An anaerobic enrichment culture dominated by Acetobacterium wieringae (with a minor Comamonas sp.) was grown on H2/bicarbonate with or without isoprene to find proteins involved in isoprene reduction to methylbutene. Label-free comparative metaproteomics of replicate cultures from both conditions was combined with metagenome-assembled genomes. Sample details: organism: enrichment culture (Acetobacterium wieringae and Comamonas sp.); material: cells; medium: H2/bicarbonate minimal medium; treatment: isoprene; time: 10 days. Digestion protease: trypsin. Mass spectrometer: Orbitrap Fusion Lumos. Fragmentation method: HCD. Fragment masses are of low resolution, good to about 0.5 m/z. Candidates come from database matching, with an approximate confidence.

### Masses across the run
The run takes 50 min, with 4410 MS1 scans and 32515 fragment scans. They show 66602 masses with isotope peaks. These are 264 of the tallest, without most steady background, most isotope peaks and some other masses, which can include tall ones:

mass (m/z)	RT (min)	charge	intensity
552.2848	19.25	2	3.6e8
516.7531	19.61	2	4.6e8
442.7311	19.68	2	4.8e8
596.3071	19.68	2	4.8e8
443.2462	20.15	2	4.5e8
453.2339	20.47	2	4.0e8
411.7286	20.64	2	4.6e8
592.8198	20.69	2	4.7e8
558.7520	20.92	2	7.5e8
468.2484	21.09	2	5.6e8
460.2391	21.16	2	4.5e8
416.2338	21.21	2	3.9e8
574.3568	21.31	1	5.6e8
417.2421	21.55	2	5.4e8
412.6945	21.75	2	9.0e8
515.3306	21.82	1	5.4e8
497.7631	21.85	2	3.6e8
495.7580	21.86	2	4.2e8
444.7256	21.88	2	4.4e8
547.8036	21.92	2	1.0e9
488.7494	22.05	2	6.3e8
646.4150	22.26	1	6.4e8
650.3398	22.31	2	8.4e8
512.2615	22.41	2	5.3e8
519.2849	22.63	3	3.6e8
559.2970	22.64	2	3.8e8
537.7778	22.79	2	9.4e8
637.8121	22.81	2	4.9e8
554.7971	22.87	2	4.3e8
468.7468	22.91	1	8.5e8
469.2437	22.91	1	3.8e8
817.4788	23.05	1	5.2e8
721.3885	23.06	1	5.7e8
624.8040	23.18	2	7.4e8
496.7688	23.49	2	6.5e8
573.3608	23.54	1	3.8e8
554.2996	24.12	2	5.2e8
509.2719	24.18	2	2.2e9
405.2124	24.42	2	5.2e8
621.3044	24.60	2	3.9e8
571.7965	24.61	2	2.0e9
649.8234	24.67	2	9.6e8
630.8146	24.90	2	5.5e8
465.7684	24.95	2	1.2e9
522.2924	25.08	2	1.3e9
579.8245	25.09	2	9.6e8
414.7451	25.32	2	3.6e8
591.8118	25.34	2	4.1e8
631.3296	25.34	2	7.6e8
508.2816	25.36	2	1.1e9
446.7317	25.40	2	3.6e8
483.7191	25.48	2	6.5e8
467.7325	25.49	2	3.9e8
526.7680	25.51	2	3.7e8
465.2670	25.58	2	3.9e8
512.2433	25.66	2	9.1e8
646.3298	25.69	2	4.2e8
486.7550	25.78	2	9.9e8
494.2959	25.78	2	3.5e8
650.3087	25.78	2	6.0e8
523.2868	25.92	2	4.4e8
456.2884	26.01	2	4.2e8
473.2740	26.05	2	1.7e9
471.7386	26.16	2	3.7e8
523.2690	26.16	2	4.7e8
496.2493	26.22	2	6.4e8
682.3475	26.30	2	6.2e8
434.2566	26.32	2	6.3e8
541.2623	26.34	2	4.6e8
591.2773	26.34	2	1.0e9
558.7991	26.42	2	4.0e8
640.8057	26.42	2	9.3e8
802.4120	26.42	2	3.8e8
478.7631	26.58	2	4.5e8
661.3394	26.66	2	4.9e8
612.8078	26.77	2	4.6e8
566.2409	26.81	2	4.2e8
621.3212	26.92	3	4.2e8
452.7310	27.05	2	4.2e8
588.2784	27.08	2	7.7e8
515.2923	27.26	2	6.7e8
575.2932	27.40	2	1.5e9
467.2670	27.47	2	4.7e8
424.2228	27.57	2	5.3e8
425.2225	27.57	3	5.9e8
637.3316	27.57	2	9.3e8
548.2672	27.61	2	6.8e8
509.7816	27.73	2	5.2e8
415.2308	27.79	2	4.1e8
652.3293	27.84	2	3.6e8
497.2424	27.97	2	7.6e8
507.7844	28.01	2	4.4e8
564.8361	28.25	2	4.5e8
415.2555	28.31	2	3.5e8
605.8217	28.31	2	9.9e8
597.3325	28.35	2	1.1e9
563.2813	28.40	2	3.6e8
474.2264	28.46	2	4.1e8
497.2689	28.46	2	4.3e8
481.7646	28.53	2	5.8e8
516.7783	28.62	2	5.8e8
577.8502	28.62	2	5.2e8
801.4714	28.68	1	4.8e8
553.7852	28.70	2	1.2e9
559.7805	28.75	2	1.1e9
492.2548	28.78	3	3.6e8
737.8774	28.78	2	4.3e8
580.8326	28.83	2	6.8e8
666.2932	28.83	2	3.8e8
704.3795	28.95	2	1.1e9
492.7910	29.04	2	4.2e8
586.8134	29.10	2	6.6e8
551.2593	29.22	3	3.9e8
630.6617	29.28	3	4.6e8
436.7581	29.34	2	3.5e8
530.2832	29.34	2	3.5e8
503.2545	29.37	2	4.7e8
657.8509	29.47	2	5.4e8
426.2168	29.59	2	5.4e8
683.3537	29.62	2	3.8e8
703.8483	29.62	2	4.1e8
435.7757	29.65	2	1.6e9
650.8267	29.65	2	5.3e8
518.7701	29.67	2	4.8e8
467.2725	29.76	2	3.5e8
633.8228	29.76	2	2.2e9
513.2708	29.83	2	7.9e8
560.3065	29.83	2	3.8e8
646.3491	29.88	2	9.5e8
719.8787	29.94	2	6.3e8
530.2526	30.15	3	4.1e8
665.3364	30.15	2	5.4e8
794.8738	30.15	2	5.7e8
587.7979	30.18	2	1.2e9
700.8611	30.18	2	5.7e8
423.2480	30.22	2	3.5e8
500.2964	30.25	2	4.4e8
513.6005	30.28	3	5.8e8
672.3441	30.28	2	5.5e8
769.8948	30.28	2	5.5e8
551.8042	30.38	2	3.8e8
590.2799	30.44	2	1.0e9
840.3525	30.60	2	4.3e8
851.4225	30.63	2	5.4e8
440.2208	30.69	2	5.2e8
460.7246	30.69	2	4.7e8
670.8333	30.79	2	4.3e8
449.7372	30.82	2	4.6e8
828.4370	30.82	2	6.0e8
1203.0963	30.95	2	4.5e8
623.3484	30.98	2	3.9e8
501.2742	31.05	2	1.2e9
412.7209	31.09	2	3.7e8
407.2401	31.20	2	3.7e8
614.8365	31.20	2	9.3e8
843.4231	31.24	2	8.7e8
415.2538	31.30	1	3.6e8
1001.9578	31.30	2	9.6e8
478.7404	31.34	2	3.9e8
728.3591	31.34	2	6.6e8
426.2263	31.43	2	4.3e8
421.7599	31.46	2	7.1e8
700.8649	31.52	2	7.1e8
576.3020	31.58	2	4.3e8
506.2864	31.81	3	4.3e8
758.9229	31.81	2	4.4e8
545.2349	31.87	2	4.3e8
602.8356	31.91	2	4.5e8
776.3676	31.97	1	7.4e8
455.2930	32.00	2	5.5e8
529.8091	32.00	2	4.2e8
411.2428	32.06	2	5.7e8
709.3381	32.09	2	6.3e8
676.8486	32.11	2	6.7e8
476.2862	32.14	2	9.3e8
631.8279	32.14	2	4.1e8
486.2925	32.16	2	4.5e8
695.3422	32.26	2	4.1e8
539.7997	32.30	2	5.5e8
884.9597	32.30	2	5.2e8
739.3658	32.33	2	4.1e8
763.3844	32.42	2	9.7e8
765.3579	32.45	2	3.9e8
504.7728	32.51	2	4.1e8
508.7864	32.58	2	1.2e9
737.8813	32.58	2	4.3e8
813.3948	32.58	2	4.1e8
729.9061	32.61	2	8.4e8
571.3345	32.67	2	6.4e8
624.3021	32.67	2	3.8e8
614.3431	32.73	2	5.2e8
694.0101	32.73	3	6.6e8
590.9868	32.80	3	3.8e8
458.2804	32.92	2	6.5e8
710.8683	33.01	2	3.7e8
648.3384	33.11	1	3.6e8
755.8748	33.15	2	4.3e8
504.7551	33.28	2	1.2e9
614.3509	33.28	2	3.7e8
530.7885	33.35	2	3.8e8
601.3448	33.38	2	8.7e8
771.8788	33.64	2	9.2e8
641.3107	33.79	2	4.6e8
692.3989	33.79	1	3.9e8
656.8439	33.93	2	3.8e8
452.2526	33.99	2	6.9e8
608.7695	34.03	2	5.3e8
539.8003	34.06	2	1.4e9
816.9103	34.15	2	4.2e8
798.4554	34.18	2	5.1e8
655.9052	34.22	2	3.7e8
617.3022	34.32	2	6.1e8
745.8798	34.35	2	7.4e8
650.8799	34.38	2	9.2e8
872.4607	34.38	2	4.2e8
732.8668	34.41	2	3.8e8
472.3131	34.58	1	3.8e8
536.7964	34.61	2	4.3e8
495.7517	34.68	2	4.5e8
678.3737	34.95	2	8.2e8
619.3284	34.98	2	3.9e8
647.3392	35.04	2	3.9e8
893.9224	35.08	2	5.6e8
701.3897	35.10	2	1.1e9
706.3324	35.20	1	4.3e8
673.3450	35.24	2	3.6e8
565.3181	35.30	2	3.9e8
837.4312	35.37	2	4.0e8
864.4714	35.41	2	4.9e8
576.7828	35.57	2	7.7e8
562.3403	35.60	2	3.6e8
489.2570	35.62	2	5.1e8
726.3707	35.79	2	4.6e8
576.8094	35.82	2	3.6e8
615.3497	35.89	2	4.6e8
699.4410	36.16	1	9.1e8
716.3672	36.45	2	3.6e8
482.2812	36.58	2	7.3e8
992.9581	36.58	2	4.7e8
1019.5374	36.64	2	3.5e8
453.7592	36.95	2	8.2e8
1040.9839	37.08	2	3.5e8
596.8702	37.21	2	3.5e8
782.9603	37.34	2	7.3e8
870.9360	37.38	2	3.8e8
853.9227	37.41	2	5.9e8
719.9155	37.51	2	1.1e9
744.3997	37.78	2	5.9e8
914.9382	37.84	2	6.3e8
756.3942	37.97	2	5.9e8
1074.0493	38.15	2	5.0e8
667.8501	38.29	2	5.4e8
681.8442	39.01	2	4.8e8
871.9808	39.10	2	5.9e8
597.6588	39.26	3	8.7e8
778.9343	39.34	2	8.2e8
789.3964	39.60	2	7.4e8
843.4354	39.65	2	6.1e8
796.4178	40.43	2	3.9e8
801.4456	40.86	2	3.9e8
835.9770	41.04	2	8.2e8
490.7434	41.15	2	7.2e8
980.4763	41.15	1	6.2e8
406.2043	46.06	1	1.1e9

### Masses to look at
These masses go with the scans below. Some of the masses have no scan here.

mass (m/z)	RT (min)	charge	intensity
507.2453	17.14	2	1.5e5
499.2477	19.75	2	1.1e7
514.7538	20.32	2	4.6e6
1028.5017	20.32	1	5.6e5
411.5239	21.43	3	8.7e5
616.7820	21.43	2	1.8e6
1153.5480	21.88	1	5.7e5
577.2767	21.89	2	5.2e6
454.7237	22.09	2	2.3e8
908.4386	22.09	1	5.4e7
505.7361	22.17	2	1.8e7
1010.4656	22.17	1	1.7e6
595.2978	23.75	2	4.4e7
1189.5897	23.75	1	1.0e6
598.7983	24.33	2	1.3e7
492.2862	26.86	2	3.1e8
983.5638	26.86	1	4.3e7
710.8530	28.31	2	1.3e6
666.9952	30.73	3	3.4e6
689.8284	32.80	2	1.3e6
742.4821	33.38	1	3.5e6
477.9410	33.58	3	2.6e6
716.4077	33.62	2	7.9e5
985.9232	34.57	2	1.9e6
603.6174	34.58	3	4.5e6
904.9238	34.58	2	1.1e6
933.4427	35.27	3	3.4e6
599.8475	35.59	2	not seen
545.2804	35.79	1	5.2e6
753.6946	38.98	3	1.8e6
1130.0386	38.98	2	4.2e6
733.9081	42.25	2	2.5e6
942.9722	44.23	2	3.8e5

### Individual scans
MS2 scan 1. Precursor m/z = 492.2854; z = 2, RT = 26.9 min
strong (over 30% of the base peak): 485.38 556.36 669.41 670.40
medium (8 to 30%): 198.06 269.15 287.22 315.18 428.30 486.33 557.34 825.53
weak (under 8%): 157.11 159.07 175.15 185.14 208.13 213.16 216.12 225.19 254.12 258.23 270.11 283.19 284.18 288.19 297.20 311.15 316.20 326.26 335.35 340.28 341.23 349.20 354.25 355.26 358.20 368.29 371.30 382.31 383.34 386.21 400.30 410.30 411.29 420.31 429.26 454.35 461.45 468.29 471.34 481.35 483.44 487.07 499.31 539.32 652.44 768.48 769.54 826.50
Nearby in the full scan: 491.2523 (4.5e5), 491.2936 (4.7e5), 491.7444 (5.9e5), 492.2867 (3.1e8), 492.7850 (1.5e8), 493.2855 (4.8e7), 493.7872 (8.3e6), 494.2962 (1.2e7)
Proposed peptide: GTGVIAGGPVR (prob. 99%)
Matched peaks: 175.15 (y1 +R), 371.30 (y3 +PV), 485.38 (y5 +GG), 556.36 (y6 +A), 669.41 (y7 +I), 335.35 (y7 2+), 768.48 (y8 +V), 825.53 (y9 +G), 159.07 (b2 +GT), 216.12 (b3 +G), 315.18 (b4 +V), 499.31 (b6 +IA), 157.11 (y1-H2O), 354.25 (y3-NH3), 468.29 (y5-NH3), 198.06 (b3-H2O), 297.20 (b4-H2O), 481.35 (b6-H2O), 287.22 (a4), 400.30 (a5), 471.34 (a6), 428.30 (y4 or b5), 486.33 (y5 isotope), 557.34 (y6 isotope), 670.40 (y7 isotope), 769.54 (y8 isotope), 826.50 (y9 isotope)

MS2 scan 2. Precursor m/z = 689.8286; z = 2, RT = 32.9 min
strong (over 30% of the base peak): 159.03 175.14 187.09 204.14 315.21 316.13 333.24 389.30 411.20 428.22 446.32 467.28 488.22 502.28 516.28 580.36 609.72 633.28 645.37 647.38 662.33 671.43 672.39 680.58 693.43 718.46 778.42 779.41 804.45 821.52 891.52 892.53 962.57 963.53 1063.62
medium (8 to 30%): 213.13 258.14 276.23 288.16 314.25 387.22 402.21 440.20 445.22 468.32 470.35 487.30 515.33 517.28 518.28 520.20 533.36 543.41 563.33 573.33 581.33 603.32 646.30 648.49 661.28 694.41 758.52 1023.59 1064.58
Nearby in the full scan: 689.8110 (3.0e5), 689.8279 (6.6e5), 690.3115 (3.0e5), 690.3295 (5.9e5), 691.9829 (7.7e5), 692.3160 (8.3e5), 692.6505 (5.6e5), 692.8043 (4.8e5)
Proposed peptide: GEETALMNSIEGK (prob. 99%)
Matched peaks: 204.14 (y2 +GK), 333.24 (y3 +E), 446.32 (y4 +I), 533.36 (y5 +S), 647.38 (y6 +N), 778.42 (y7 +M), 891.52 (y8 +L), 962.57 (y9 +A), 1063.62 (y10 +T), 661.28 (y12 2+ +EE), 187.09 (b2 +GE), 488.22 (b5 +ETA), 515.33 (y5-H2O), 470.35 (b5-H2O), 159.03 (a2), 288.16 (a3), 573.33 (a6), 680.58 (p-H2O 2+), 648.49 (y6 isotope), 779.41 (y7 isotope), 892.53 (y8 isotope), 963.53 (y9 isotope), 1064.58 (y10 isotope)

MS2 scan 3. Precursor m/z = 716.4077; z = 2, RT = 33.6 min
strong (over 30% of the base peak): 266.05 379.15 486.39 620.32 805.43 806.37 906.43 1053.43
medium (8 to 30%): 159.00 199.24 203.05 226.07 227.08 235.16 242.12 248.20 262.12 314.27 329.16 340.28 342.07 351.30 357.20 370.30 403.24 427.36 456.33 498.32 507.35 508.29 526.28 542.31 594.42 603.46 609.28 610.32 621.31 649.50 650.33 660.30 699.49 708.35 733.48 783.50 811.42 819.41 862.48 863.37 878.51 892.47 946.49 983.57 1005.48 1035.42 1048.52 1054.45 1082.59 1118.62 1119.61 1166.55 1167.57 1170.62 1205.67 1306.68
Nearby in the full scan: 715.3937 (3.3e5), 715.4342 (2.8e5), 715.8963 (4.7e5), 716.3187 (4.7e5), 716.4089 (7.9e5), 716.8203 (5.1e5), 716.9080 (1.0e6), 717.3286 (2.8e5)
Proposed peptide: LLEALKDYPEIK (prob. 95%)
Matched peaks: 486.39 (y4), 649.50 (y5 +Y), 892.47 (y7 +KD), 1005.48 (y8 +L), 1205.67 (y10 +EA), 603.46 (y10 2+), 427.36 (b4), 783.50 (b7 +LKD), 946.49 (b8 +Y), 199.24 (a2), 650.33 (y5 isotope)

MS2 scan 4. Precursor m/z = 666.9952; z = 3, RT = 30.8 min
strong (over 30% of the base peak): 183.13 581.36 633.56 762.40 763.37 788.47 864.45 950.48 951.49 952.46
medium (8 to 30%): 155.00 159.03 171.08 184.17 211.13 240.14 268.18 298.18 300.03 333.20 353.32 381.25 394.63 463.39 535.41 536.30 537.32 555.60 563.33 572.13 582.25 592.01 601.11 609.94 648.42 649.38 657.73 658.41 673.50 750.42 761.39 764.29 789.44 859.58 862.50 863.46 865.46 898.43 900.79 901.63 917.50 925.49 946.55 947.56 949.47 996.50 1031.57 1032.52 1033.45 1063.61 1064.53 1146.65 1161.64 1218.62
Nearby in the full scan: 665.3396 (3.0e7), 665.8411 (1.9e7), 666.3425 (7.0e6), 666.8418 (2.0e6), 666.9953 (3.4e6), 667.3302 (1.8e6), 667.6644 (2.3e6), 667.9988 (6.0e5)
Proposed peptide: TPDGEFKDIAHPINMGTR (prob. 80%)
Matched peaks: 333.20 (y3 +GTR), 788.47 (y7), 925.49 (y8 +H), 463.39 (y8 2+), 996.50 (y9 +A), 555.60 (y10 2+ +I), 750.42 (y13 2+ +FKD), 601.11 (y16 3+ +DGE), 949.47 (y17 2+ +P), 633.56 (y17 3+), 862.50 (b16 2+), 171.08 (a2), 789.44 (y7 isotope)

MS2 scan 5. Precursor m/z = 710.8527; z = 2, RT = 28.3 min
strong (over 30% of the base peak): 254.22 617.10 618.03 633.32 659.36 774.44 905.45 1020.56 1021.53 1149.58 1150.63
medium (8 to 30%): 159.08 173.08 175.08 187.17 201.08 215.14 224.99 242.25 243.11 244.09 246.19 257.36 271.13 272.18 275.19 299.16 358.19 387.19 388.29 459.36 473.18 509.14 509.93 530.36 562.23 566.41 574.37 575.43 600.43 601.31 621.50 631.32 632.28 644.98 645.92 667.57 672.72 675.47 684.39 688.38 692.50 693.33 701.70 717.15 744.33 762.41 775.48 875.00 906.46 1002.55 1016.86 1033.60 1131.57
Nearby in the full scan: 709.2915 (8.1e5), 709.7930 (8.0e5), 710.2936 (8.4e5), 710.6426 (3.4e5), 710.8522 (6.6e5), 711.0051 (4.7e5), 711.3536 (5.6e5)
Proposed peptide: GTLEDMDAEAIKK (prob. 99%)
Matched peaks: 275.19 (y2 +KK), 388.29 (y3 +I), 459.36 (y4 +A), 659.36 (y6 +AE), 774.44 (y7 +D), 905.45 (y8 +M), 1020.56 (y9 +D), 1149.58 (y10 +E), 575.43 (y10 2+), 159.08 (b2 +GT), 272.18 (b3 +L), 762.41 (b7), 1002.55 (y9-H2O), 1131.57 (y10-H2O), 254.22 (b3-H2O), 744.33 (b7-H2O), 775.48 (y7 isotope), 906.46 (y8 isotope), 1021.53 (y9 isotope), 1150.63 (y10 isotope)

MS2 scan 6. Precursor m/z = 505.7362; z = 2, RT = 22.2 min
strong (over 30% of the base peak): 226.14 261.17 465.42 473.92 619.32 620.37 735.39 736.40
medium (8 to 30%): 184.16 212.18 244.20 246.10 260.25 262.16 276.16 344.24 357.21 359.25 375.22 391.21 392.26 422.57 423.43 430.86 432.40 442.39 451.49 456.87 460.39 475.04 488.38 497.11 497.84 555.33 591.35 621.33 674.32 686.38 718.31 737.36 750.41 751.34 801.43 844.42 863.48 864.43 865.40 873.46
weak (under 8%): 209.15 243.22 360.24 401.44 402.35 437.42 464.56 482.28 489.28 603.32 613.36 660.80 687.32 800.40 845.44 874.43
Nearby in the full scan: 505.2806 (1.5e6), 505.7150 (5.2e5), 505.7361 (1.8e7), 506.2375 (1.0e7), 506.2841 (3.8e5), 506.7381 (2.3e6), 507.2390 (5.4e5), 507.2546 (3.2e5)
Proposed peptide: M[Oxidation]KDDLMNK (prob. 99%)
Matched peaks: 261.17 (y2 +NK), 392.26 (y3 +M), 620.37 (y5 +DL), 735.39 (y6 +D), 863.48 (y7 +K), 432.40 (y7 2+), 276.16 (b2 +M[Oxidation]K), 391.21 (b3 +D), 619.32 (b5 +DL), 750.41 (b6 +M), 243.22 (y2-H2O), 244.20 (y2-NH3), 375.22 (y3-NH3), 603.32 (y5-NH3), 718.31 (y6-NH3), 591.35 (a5), 621.33 (y5 isotope), 736.40 (y6 isotope), 751.34 (b6 isotope)

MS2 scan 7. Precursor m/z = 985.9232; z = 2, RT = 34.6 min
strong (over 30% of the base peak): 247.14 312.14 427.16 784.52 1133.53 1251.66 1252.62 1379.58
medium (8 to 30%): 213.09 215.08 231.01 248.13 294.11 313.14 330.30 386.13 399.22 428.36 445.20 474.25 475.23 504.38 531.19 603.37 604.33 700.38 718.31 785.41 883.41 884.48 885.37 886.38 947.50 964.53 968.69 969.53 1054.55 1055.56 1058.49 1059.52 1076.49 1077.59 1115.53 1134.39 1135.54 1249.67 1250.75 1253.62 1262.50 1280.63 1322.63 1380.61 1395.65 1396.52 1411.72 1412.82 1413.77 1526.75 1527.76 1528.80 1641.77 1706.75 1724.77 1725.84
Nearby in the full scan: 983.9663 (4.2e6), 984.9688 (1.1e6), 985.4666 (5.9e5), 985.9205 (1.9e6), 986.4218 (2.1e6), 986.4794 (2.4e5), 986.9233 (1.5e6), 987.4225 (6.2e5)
Proposed peptide: ETVDFGPNFDESEKEPM (prob. 99%)
Matched peaks: 247.14 (y2 +PM), 504.38 (y4 +KE), 964.53 (y8), 1322.63 (y11 +PNF), 1379.58 (y12 +G), 1526.75 (y13 +F), 1641.77 (y14 +D), 231.01 (b2 +ET), 330.30 (b3 +V), 445.20 (b4 +D), 1251.66 (b11), 1724.77 (b15), 213.09 (b2-H2O), 312.14 (b3-H2O), 427.16 (b4-H2O), 1706.75 (b15-H2O), 718.31 (a7), 428.36 (b4-H2O isotope), 1252.62 (b11 isotope), 1380.61 (y12 isotope)

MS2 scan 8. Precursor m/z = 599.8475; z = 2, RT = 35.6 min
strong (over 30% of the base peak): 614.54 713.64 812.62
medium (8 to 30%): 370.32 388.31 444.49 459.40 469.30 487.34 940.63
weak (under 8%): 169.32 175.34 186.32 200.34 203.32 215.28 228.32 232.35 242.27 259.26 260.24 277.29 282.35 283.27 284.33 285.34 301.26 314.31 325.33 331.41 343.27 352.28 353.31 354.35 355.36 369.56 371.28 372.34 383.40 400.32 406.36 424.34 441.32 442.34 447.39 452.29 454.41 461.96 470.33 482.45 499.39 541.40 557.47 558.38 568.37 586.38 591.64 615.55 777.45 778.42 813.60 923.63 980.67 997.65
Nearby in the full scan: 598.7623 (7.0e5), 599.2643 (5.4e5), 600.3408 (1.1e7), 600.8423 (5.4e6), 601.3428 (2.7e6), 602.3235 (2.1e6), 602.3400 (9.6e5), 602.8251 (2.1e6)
Proposed peptide: SNGQVVGLLVGR (prob. 99%)
Matched peaks: 175.34 (y1 +R), 232.35 (y2 +G), 331.41 (y3 +V), 444.49 (y4 +L), 557.47 (y5 +L), 614.54 (y6 +G), 713.64 (y7 +V), 812.62 (y8 +V), 940.63 (y9 +Q), 997.65 (y10 +G), 259.26 (b3 +SNG), 314.31 (y3-NH3), 923.63 (y9-NH3), 370.32 (b4-NH3), 469.30 (b5-NH3), 568.37 (b6-NH3), 615.55 (y6 isotope), 813.60 (y8 isotope)

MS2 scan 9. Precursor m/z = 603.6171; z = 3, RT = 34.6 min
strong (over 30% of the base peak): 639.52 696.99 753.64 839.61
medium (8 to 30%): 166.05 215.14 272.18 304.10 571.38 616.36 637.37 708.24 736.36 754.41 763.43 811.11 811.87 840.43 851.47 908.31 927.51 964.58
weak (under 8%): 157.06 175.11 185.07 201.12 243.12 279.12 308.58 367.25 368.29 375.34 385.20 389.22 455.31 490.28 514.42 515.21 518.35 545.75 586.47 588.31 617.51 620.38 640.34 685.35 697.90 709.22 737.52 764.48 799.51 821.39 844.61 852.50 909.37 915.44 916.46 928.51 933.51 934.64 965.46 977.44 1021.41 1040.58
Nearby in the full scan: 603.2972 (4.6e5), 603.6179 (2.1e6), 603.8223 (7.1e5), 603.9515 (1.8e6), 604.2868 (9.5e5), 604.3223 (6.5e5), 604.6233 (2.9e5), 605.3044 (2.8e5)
Proposed peptide: MGDIDSGRVDFPGWTR (prob. 99%)
Matched peaks: 175.11 (y1 +R), 616.36 (y5), 763.43 (y6 +F), 977.44 (y8 +VD), 639.52 (y11 2+ +SGR), 696.99 (y12 2+ +D), 753.64 (y13 2+ +I), 811.11 (y14 2+ +D), 839.61 (y15 2+ +G), 304.10 (b3 +MGD), 617.51 (y5 isotope), 764.48 (y6 isotope)

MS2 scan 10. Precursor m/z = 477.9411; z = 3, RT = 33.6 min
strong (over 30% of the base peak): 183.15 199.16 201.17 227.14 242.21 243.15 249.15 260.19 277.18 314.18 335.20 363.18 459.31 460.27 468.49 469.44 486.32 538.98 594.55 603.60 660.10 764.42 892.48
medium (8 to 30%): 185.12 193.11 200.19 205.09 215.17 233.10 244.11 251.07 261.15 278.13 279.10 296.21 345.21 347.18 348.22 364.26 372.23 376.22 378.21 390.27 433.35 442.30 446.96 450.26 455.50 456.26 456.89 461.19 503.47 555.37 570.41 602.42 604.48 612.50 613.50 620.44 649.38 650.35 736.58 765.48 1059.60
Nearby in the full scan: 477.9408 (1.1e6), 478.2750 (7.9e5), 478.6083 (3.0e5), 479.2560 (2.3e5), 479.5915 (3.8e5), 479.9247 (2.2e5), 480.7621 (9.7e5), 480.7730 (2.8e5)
The same neutral mass as scan 3, at another charge and at about the same time. Shared peaks include that scan's y4, y5, y7 and y10 2+.
Proposed peptide: LLEALKDYPEIK (prob. 99%)
Matched peaks: 260.19 (y2 +IK), 486.32 (y4 +PE), 649.38 (y5 +Y), 764.42 (y6 +D), 892.48 (y7 +K), 446.96 (y7 2+), 503.47 (y8 2+ +L), 538.98 (y9 2+ +A), 603.60 (y10 2+ +E), 660.10 (y11 2+ +L), 227.14 (b2 +LL), 335.20 (b6 2+), 242.21 (y2-H2O), 372.23 (y3-NH3), 1059.60 (y9-NH3), 199.16 (a2)

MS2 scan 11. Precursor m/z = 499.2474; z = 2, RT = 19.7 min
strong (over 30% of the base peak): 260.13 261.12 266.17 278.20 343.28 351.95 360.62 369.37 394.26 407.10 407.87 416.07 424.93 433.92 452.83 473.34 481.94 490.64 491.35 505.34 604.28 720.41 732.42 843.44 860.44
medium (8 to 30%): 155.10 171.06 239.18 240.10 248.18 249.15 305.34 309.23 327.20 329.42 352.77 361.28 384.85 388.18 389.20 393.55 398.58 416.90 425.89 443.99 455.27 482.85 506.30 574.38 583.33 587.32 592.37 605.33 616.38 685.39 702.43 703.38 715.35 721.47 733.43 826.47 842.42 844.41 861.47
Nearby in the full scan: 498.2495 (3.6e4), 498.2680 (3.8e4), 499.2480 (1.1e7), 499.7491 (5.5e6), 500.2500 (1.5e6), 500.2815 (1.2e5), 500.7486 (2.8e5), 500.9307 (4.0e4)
Proposed peptide: HQKPTQQM (prob. 99%)
Matched peaks: 278.20 (y2 +QM), 604.28 (y5 +PTQ), 732.42 (y6 +K), 860.44 (y7 +Q), 266.17 (b2 +HQ), 394.26 (b3 +K), 491.35 (b4 +P), 592.37 (b5 +T), 720.41 (b6 +Q), 424.93 (b7 2+ +Q), 260.13 (y2-H2O), 388.18 (y3-H2O), 389.20 (y3-NH3), 587.32 (y5-NH3), 715.35 (y6-NH3), 842.42 (y7-H2O), 248.18 (b2-H2O), 249.15 (b2-NH3), 473.34 (b4-H2O), 574.38 (b5-H2O), 702.43 (b6-H2O), 703.38 (b6-NH3), 490.64 (p-H2O 2+), 605.33 (y5 isotope), 721.47 (b6 isotope), 733.43 (y6 isotope), 861.47 (y7 isotope)

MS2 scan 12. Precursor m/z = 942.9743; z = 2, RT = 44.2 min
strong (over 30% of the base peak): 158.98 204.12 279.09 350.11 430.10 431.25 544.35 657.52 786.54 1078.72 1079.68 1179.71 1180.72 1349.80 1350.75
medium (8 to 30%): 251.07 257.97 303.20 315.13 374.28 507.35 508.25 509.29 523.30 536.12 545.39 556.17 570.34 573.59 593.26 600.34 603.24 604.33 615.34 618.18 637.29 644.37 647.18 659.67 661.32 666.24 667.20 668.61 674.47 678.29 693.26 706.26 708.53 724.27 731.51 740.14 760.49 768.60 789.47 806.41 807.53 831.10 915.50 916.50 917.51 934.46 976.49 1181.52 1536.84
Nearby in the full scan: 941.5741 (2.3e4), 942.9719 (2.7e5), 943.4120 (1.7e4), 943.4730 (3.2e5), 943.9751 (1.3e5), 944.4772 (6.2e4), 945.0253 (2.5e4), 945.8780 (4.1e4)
Proposed peptide: YDAWGLTYEELLGAVGK (prob. 99%)
Matched peaks: 204.12 (y2 +GK), 303.20 (y3 +V), 374.28 (y4 +A), 431.25 (y5 +G), 544.35 (y6 +L), 657.52 (y7 +L), 786.54 (y8 +E), 915.50 (y9 +E), 1078.72 (y10 +Y), 1179.71 (y11 +T), 1349.80 (y13 +GL), 768.60 (y14 2+ +W), 279.09 (b2 +YD), 350.11 (b3 +A), 536.12 (b4 +W), 593.26 (b5 +G), 706.26 (b6 +L), 789.47 (b7-H2O), 251.07 (a2), 508.25 (a4), 678.29 (a6), 158.98 (imm W), 1079.68 (y10 isotope), 1180.72 (y11 isotope), 1350.75 (y13 isotope)

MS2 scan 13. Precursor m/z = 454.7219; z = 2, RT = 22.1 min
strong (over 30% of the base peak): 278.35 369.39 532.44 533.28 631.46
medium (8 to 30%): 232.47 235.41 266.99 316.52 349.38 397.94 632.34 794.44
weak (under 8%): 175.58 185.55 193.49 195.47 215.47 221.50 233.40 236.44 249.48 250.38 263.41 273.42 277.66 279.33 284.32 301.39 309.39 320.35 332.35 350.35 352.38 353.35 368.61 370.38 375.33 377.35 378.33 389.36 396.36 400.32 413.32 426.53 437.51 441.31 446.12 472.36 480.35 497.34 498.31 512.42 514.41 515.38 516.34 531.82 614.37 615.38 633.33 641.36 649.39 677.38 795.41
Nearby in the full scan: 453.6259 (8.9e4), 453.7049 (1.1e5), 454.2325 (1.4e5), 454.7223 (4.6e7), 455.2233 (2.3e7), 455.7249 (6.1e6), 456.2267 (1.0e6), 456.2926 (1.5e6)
Proposed peptide: GGYVYHGR (prob. 99%)
Matched peaks: 232.47 (y2 +GR), 369.39 (y3 +H), 532.44 (y4 +Y), 266.99 (y4 2+), 631.46 (y5 +V), 316.52 (y5 2+), 794.44 (y6 +Y), 397.94 (y6 2+), 426.53 (y7 2+ +G), 278.35 (b3 +GGY), 377.35 (b4 +V), 352.38 (y3-NH3), 515.38 (y4-NH3), 614.37 (y5-NH3), 349.38 (a4), 353.35 (y3-NH3 isotope), 370.38 (y3 isotope), 378.33 (b4 isotope), 516.34 (y4-NH3 isotope), 533.28 (y4 isotope), 615.38 (y5-NH3 isotope), 632.34 (y5 isotope), 795.41 (y6 isotope)

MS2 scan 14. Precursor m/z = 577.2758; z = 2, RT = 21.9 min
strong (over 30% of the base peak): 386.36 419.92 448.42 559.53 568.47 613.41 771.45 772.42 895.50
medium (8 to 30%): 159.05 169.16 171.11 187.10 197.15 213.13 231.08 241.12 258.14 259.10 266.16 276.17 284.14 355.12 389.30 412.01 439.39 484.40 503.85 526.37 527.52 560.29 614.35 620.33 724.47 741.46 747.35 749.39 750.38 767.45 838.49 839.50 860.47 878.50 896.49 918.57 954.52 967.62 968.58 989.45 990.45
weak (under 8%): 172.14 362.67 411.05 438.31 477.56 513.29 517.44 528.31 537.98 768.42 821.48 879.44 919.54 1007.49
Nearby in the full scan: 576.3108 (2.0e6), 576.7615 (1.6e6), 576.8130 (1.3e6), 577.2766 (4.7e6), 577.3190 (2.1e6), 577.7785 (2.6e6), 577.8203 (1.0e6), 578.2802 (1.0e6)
Proposed peptide: EEGPQSHLEK (prob. 99%)
Matched peaks: 276.17 (y2 +EK), 389.30 (y3 +L), 526.37 (y4 +H), 613.41 (y5 +S), 741.46 (y6 +Q), 838.49 (y7 +P), 419.92 (y7 2+), 895.50 (y8 +G), 448.42 (y8 2+), 259.10 (b2 +EE), 878.50 (b8), 821.48 (y7-NH3), 241.12 (b2-H2O), 747.35 (b7-H2O), 860.47 (b8-H2O), 989.45 (b9-H2O), 990.45 (b9-NH3), 231.08 (a2), 568.47 (p-H2O 2+), 614.35 (y5 isotope), 839.50 (y7 isotope), 879.44 (b8 isotope), 896.49 (y8 isotope)

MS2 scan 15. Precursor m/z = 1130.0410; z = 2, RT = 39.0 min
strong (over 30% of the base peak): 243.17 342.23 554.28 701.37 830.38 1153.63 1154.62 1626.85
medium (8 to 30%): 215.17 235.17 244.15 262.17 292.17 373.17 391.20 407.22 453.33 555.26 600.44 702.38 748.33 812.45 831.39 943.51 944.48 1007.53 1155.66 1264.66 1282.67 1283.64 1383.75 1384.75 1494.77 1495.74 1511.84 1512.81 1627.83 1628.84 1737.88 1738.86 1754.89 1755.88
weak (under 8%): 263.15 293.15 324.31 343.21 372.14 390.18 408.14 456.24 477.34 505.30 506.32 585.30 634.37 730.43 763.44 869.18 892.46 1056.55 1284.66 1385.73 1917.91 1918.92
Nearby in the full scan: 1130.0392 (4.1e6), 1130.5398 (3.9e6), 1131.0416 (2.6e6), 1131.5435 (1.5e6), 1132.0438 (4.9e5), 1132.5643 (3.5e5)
Proposed peptide: IEVYQDQTEPLIEFYEDK (prob. 99%)
Matched peaks: 262.17 (y2 +DK), 391.20 (y3 +E), 554.28 (y4 +Y), 701.37 (y5 +F), 830.38 (y6 +E), 943.51 (y7 +I), 1056.55 (y8 +L), 1153.63 (y9 +P), 1282.67 (y10 +E), 1383.75 (y11 +T), 1511.84 (y12 +Q), 1626.85 (y13 +D), 1754.89 (y14 +Q), 1917.91 (y15 +Y), 243.17 (b2 +IE), 342.23 (b3 +V), 505.30 (b4 +Y), 748.33 (b6 +QD), 373.17 (y3-H2O), 812.45 (y6-H2O), 1264.66 (y10-H2O), 1494.77 (y12-NH3), 1737.88 (y14-NH3), 869.18 (y14-H2O 2+), 324.31 (b3-H2O), 730.43 (b6-H2O), 215.17 (a2), 477.34 (a4), 555.26 (y4 isotope), 702.38 (y5 isotope), 831.39 (y6 isotope), 944.48 (y7 isotope), 1154.62 (y9 isotope), 1283.64 (y10 isotope), 1384.75 (y11 isotope), 1495.74 (y12-NH3 isotope), 1512.81 (y12 isotope), 1627.83 (y13 isotope), 1738.86 (y14-NH3 isotope), 1755.88 (y14 isotope), 1918.92 (y15 isotope)

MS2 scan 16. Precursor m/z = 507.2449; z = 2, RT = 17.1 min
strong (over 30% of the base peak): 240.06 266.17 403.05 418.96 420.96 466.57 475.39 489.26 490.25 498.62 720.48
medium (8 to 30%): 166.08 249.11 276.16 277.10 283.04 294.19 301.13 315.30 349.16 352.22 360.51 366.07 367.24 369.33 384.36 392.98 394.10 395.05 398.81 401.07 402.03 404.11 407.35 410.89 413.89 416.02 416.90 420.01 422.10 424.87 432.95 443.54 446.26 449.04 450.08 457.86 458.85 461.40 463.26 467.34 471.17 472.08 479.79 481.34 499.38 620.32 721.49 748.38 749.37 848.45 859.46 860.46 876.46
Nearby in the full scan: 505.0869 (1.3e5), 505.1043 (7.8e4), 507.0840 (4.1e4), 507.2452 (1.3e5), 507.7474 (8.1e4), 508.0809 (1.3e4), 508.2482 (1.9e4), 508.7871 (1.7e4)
Compared with scan 11, this peptide measures about 15.99 Da heavier. The peaks in common include scan 11's b2, b3 and b6. Shifted by that mass: scan 11's y2 to 294.19, y5 to 620.32, y6 to 748.38, y7 to 876.46.
Proposed peptide: HQKPTQQM[Oxidation] (prob. 99%)
Matched peaks: 166.08 (y1 +M[Oxidation]), 294.19 (y2 +Q), 620.32 (y5 +PTQ), 748.38 (y6 +K), 876.46 (y7 +Q), 266.17 (b2 +HQ), 394.10 (b3 +K), 720.48 (b6 +PTQ), 848.45 (b7 +Q), 276.16 (y2-H2O), 859.46 (y7-NH3), 249.11 (b2-NH3), 498.62 (p-H2O 2+), 721.49 (b6 isotope), 749.37 (y6 isotope), 860.46 (y7-NH3 isotope)

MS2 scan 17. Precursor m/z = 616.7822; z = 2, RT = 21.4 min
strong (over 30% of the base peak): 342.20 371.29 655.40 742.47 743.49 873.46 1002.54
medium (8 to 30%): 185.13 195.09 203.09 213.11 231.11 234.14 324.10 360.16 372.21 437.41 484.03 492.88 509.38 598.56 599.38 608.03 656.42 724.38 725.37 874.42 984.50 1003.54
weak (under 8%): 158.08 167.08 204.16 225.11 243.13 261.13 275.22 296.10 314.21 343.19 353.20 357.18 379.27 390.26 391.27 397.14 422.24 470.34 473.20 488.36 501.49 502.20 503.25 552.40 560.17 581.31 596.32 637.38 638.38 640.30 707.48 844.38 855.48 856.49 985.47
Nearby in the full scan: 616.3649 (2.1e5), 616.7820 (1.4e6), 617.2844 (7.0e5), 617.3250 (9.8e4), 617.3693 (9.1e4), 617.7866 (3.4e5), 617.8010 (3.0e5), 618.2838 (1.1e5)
Proposed peptide: ETEMSGNIHSK (prob. 99%)
Matched peaks: 234.14 (y2 +SK), 371.29 (y3 +H), 598.56 (y5 +NI), 655.40 (y6 +G), 742.47 (y7 +S), 873.46 (y8 +M), 437.41 (y8 2+), 1002.54 (y9 +E), 552.40 (y10 2+ +T), 231.11 (b2 +ET), 360.16 (b3 +E), 353.20 (y3-H2O), 581.31 (y5-NH3), 637.38 (y6-H2O), 724.38 (y7-H2O), 855.48 (y8-H2O), 984.50 (y9-H2O), 492.88 (y9-H2O 2+), 213.11 (b2-H2O), 342.20 (b3-H2O), 473.20 (b4-H2O), 560.17 (b5-H2O), 844.38 (b8-H2O), 203.09 (a2), 608.03 (p-H2O 2+), 372.21 (y3 isotope), 656.42 (y6 isotope), 743.49 (y7 isotope), 874.42 (y8 isotope), 1003.54 (y9 isotope)

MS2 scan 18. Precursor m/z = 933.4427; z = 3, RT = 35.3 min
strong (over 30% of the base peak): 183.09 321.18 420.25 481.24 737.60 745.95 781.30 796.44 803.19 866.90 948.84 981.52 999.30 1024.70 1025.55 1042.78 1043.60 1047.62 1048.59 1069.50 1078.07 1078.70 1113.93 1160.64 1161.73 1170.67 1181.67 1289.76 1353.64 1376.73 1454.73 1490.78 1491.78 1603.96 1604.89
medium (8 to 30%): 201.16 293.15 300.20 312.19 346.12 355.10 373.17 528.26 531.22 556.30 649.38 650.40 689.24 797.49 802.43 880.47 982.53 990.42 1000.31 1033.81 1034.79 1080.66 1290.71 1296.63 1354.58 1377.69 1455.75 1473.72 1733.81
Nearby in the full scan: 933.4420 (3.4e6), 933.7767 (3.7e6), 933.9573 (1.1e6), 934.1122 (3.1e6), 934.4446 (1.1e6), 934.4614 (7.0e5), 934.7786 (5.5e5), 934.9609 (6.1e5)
Proposed peptide: LSEENAASTYEINSEINHFTQVSSK (prob. 99%)
Matched peaks: 321.18 (y3 +SSK), 420.25 (y4 +V), 649.38 (y6 +TQ), 796.44 (y7 +F), 1047.62 (y9 +NH), 1160.64 (y10 +I), 1289.76 (y11 +E), 1376.73 (y12 +S), 689.24 (y12 2+), 1490.78 (y13 +N), 745.95 (y13 2+), 1603.96 (y14 +I), 948.84 (y16 2+ +YE), 999.30 (y17 2+ +T), 1042.78 (y18 2+ +S), 1078.07 (y19 2+ +A), 1113.93 (y20 2+ +A), 1170.67 (y21 2+ +N), 201.16 (b2 +LS), 531.22 (y5-NH3), 1473.72 (y13-NH3), 312.19 (b3-H2O), 556.30 (b5-NH3), 1733.81 (b16-H2O), 802.43 (b8 or y14 2+), 866.90 (y15 2+ or y23 3+), 797.49 (y7 isotope), 1048.59 (y9 isotope), 1161.73 (y10 isotope), 1290.71 (y11 isotope), 1377.69 (y12 isotope), 1491.78 (y13 isotope), 1604.89 (y14 isotope)

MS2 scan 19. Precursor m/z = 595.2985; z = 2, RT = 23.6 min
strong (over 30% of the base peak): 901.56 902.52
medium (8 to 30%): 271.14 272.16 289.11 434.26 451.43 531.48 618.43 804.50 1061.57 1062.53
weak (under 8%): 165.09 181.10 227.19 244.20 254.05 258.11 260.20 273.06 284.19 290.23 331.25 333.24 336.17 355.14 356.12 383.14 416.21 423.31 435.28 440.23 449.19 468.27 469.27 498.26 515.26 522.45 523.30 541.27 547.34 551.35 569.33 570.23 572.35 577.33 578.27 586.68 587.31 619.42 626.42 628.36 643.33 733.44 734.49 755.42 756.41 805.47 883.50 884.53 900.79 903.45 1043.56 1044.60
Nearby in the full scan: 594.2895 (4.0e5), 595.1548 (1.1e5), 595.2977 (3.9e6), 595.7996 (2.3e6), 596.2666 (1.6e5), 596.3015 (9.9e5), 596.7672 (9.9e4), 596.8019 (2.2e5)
Proposed peptide: KC[Carbamidomethyl]PADAITGEK (prob. 99%)
Matched peaks: 333.24 (y3 +GEK), 434.26 (y4 +T), 547.34 (y5 +I), 618.43 (y6 +A), 733.44 (y7 +D), 804.50 (y8 +A), 901.56 (y9 +P), 451.43 (y9 2+), 1061.57 (y10 +C[Carbamidomethyl]), 531.48 (y10 2+), 289.11 (b2 +KC[Carbamidomethyl]), 572.35 (b5 +PAD), 643.33 (b6 +A), 756.41 (b7 +I), 883.50 (y9-H2O), 271.14 (b2-H2O), 272.16 (b2-NH3), 435.28 (y4 isotope), 619.42 (y6 isotope), 734.49 (y7 isotope), 805.47 (y8 isotope), 902.52 (y9 isotope), 1062.53 (y10 isotope)

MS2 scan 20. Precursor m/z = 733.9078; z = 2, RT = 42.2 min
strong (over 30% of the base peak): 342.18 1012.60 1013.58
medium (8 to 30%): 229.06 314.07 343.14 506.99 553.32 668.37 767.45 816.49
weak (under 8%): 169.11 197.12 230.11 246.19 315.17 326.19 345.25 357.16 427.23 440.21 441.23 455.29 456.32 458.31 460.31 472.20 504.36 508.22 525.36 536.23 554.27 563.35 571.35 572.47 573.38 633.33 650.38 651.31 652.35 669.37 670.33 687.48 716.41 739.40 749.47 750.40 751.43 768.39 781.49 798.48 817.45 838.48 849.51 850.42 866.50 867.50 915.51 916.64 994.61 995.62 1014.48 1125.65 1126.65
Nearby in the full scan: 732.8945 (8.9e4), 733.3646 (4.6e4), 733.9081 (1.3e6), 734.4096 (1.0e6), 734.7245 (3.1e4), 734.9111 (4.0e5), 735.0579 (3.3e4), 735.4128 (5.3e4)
Proposed peptide: unknown

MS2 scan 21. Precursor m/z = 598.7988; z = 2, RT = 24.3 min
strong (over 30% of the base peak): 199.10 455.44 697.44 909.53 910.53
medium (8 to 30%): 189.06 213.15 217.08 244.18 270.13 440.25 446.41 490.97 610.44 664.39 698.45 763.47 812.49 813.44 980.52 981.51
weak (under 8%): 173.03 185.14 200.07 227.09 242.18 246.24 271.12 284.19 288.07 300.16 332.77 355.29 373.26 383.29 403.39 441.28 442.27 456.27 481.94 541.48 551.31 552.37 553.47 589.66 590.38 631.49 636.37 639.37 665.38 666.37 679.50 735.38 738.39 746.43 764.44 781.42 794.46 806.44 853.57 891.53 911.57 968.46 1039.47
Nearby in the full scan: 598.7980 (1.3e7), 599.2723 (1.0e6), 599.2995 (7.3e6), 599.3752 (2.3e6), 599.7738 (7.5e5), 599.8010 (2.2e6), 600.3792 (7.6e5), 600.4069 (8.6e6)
Proposed peptide: DTAPDSGLGHVK (prob. 99%)
Matched peaks: 246.24 (y2 +VK), 383.29 (y3 +H), 440.25 (y4 +G), 553.47 (y5 +L), 610.44 (y6 +G), 697.44 (y7 +S), 812.49 (y8 +D), 909.53 (y9 +P), 455.44 (y9 2+), 980.52 (y10 +A), 490.97 (y10 2+), 217.08 (b2 +DT), 288.07 (b3 +A), 679.50 (y7-H2O), 794.46 (y8-H2O), 891.53 (y9-H2O), 446.41 (y9-H2O 2+), 199.10 (b2-H2O), 270.13 (b3-H2O), 189.06 (a2), 441.28 (y4 isotope), 698.45 (y7 isotope), 813.44 (y8 isotope), 910.53 (y9 isotope), 981.51 (y10 isotope)

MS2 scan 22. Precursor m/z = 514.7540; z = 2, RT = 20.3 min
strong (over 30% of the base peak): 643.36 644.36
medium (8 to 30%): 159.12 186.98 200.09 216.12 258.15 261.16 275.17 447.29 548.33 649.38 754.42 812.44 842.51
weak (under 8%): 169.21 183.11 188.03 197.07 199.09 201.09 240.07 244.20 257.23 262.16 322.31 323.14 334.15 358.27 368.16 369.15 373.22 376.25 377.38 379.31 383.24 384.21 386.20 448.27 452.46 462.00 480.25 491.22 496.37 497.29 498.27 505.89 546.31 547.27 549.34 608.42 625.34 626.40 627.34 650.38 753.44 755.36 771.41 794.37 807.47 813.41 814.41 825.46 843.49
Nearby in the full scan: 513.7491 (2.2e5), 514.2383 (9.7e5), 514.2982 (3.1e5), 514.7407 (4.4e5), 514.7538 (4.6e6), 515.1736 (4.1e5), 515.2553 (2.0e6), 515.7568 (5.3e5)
Proposed peptide: GEAQPVADNK (prob. 99%)
Matched peaks: 261.16 (y2 +NK), 376.25 (y3 +D), 447.29 (y4 +A), 546.31 (y5 +V), 643.36 (y6 +P), 771.41 (y7 +Q), 842.51 (y8 +A), 186.98 (b2 +GE), 258.15 (b3 +A), 386.20 (b4 +Q), 244.20 (y2-NH3), 626.40 (y6-NH3), 753.44 (y7-H2O), 754.42 (y7-NH3), 240.07 (b3-H2O), 368.16 (b4-H2O), 159.12 (a2), 448.27 (y4 isotope), 547.27 (y5 isotope), 627.34 (y6-NH3 isotope), 644.36 (y6 isotope), 755.36 (y7-NH3 isotope), 843.49 (y8 isotope)

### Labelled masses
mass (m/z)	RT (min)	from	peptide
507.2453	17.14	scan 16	HQKPTQQM[Oxidation]
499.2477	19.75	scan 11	HQKPTQQM
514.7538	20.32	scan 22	GEAQPVADNK
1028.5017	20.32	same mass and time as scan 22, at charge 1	GEAQPVADNK
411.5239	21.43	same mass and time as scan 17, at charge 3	ETEMSGNIHSK
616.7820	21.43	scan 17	ETEMSGNIHSK
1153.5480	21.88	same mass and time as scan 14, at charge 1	EEGPQSHLEK
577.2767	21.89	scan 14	EEGPQSHLEK
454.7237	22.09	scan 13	GGYVYHGR
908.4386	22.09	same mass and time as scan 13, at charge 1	GGYVYHGR
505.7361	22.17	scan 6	M[Oxidation]KDDLMNK
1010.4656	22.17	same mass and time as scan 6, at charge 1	M[Oxidation]KDDLMNK
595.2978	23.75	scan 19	KC[Carbamidomethyl]PADAITGEK
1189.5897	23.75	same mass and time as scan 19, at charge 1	KC[Carbamidomethyl]PADAITGEK
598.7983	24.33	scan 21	DTAPDSGLGHVK
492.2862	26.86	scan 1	GTGVIAGGPVR
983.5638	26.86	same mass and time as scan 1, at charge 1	GTGVIAGGPVR
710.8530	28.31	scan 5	GTLEDMDAEAIKK
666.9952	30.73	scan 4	TPDGEFKDIAHPINMGTR (uncertain)
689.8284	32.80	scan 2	GEETALMNSIEGK
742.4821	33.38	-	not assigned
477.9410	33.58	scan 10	LLEALKDYPEIK
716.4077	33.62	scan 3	LLEALKDYPEIK
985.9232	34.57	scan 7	ETVDFGPNFDESEKEPM
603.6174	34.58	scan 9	MGDIDSGRVDFPGWTR
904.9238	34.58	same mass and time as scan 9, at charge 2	MGDIDSGRVDFPGWTR
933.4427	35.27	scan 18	LSEENAASTYEINSEINHFTQVSSK
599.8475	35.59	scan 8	SNGQVVGLLVGR
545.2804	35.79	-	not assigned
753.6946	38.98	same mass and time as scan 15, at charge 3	IEVYQDQTEPLIEFYEDK
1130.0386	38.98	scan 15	IEVYQDQTEPLIEFYEDK
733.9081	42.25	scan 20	not assigned
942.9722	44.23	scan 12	YDAWGLTYEELLGAVGK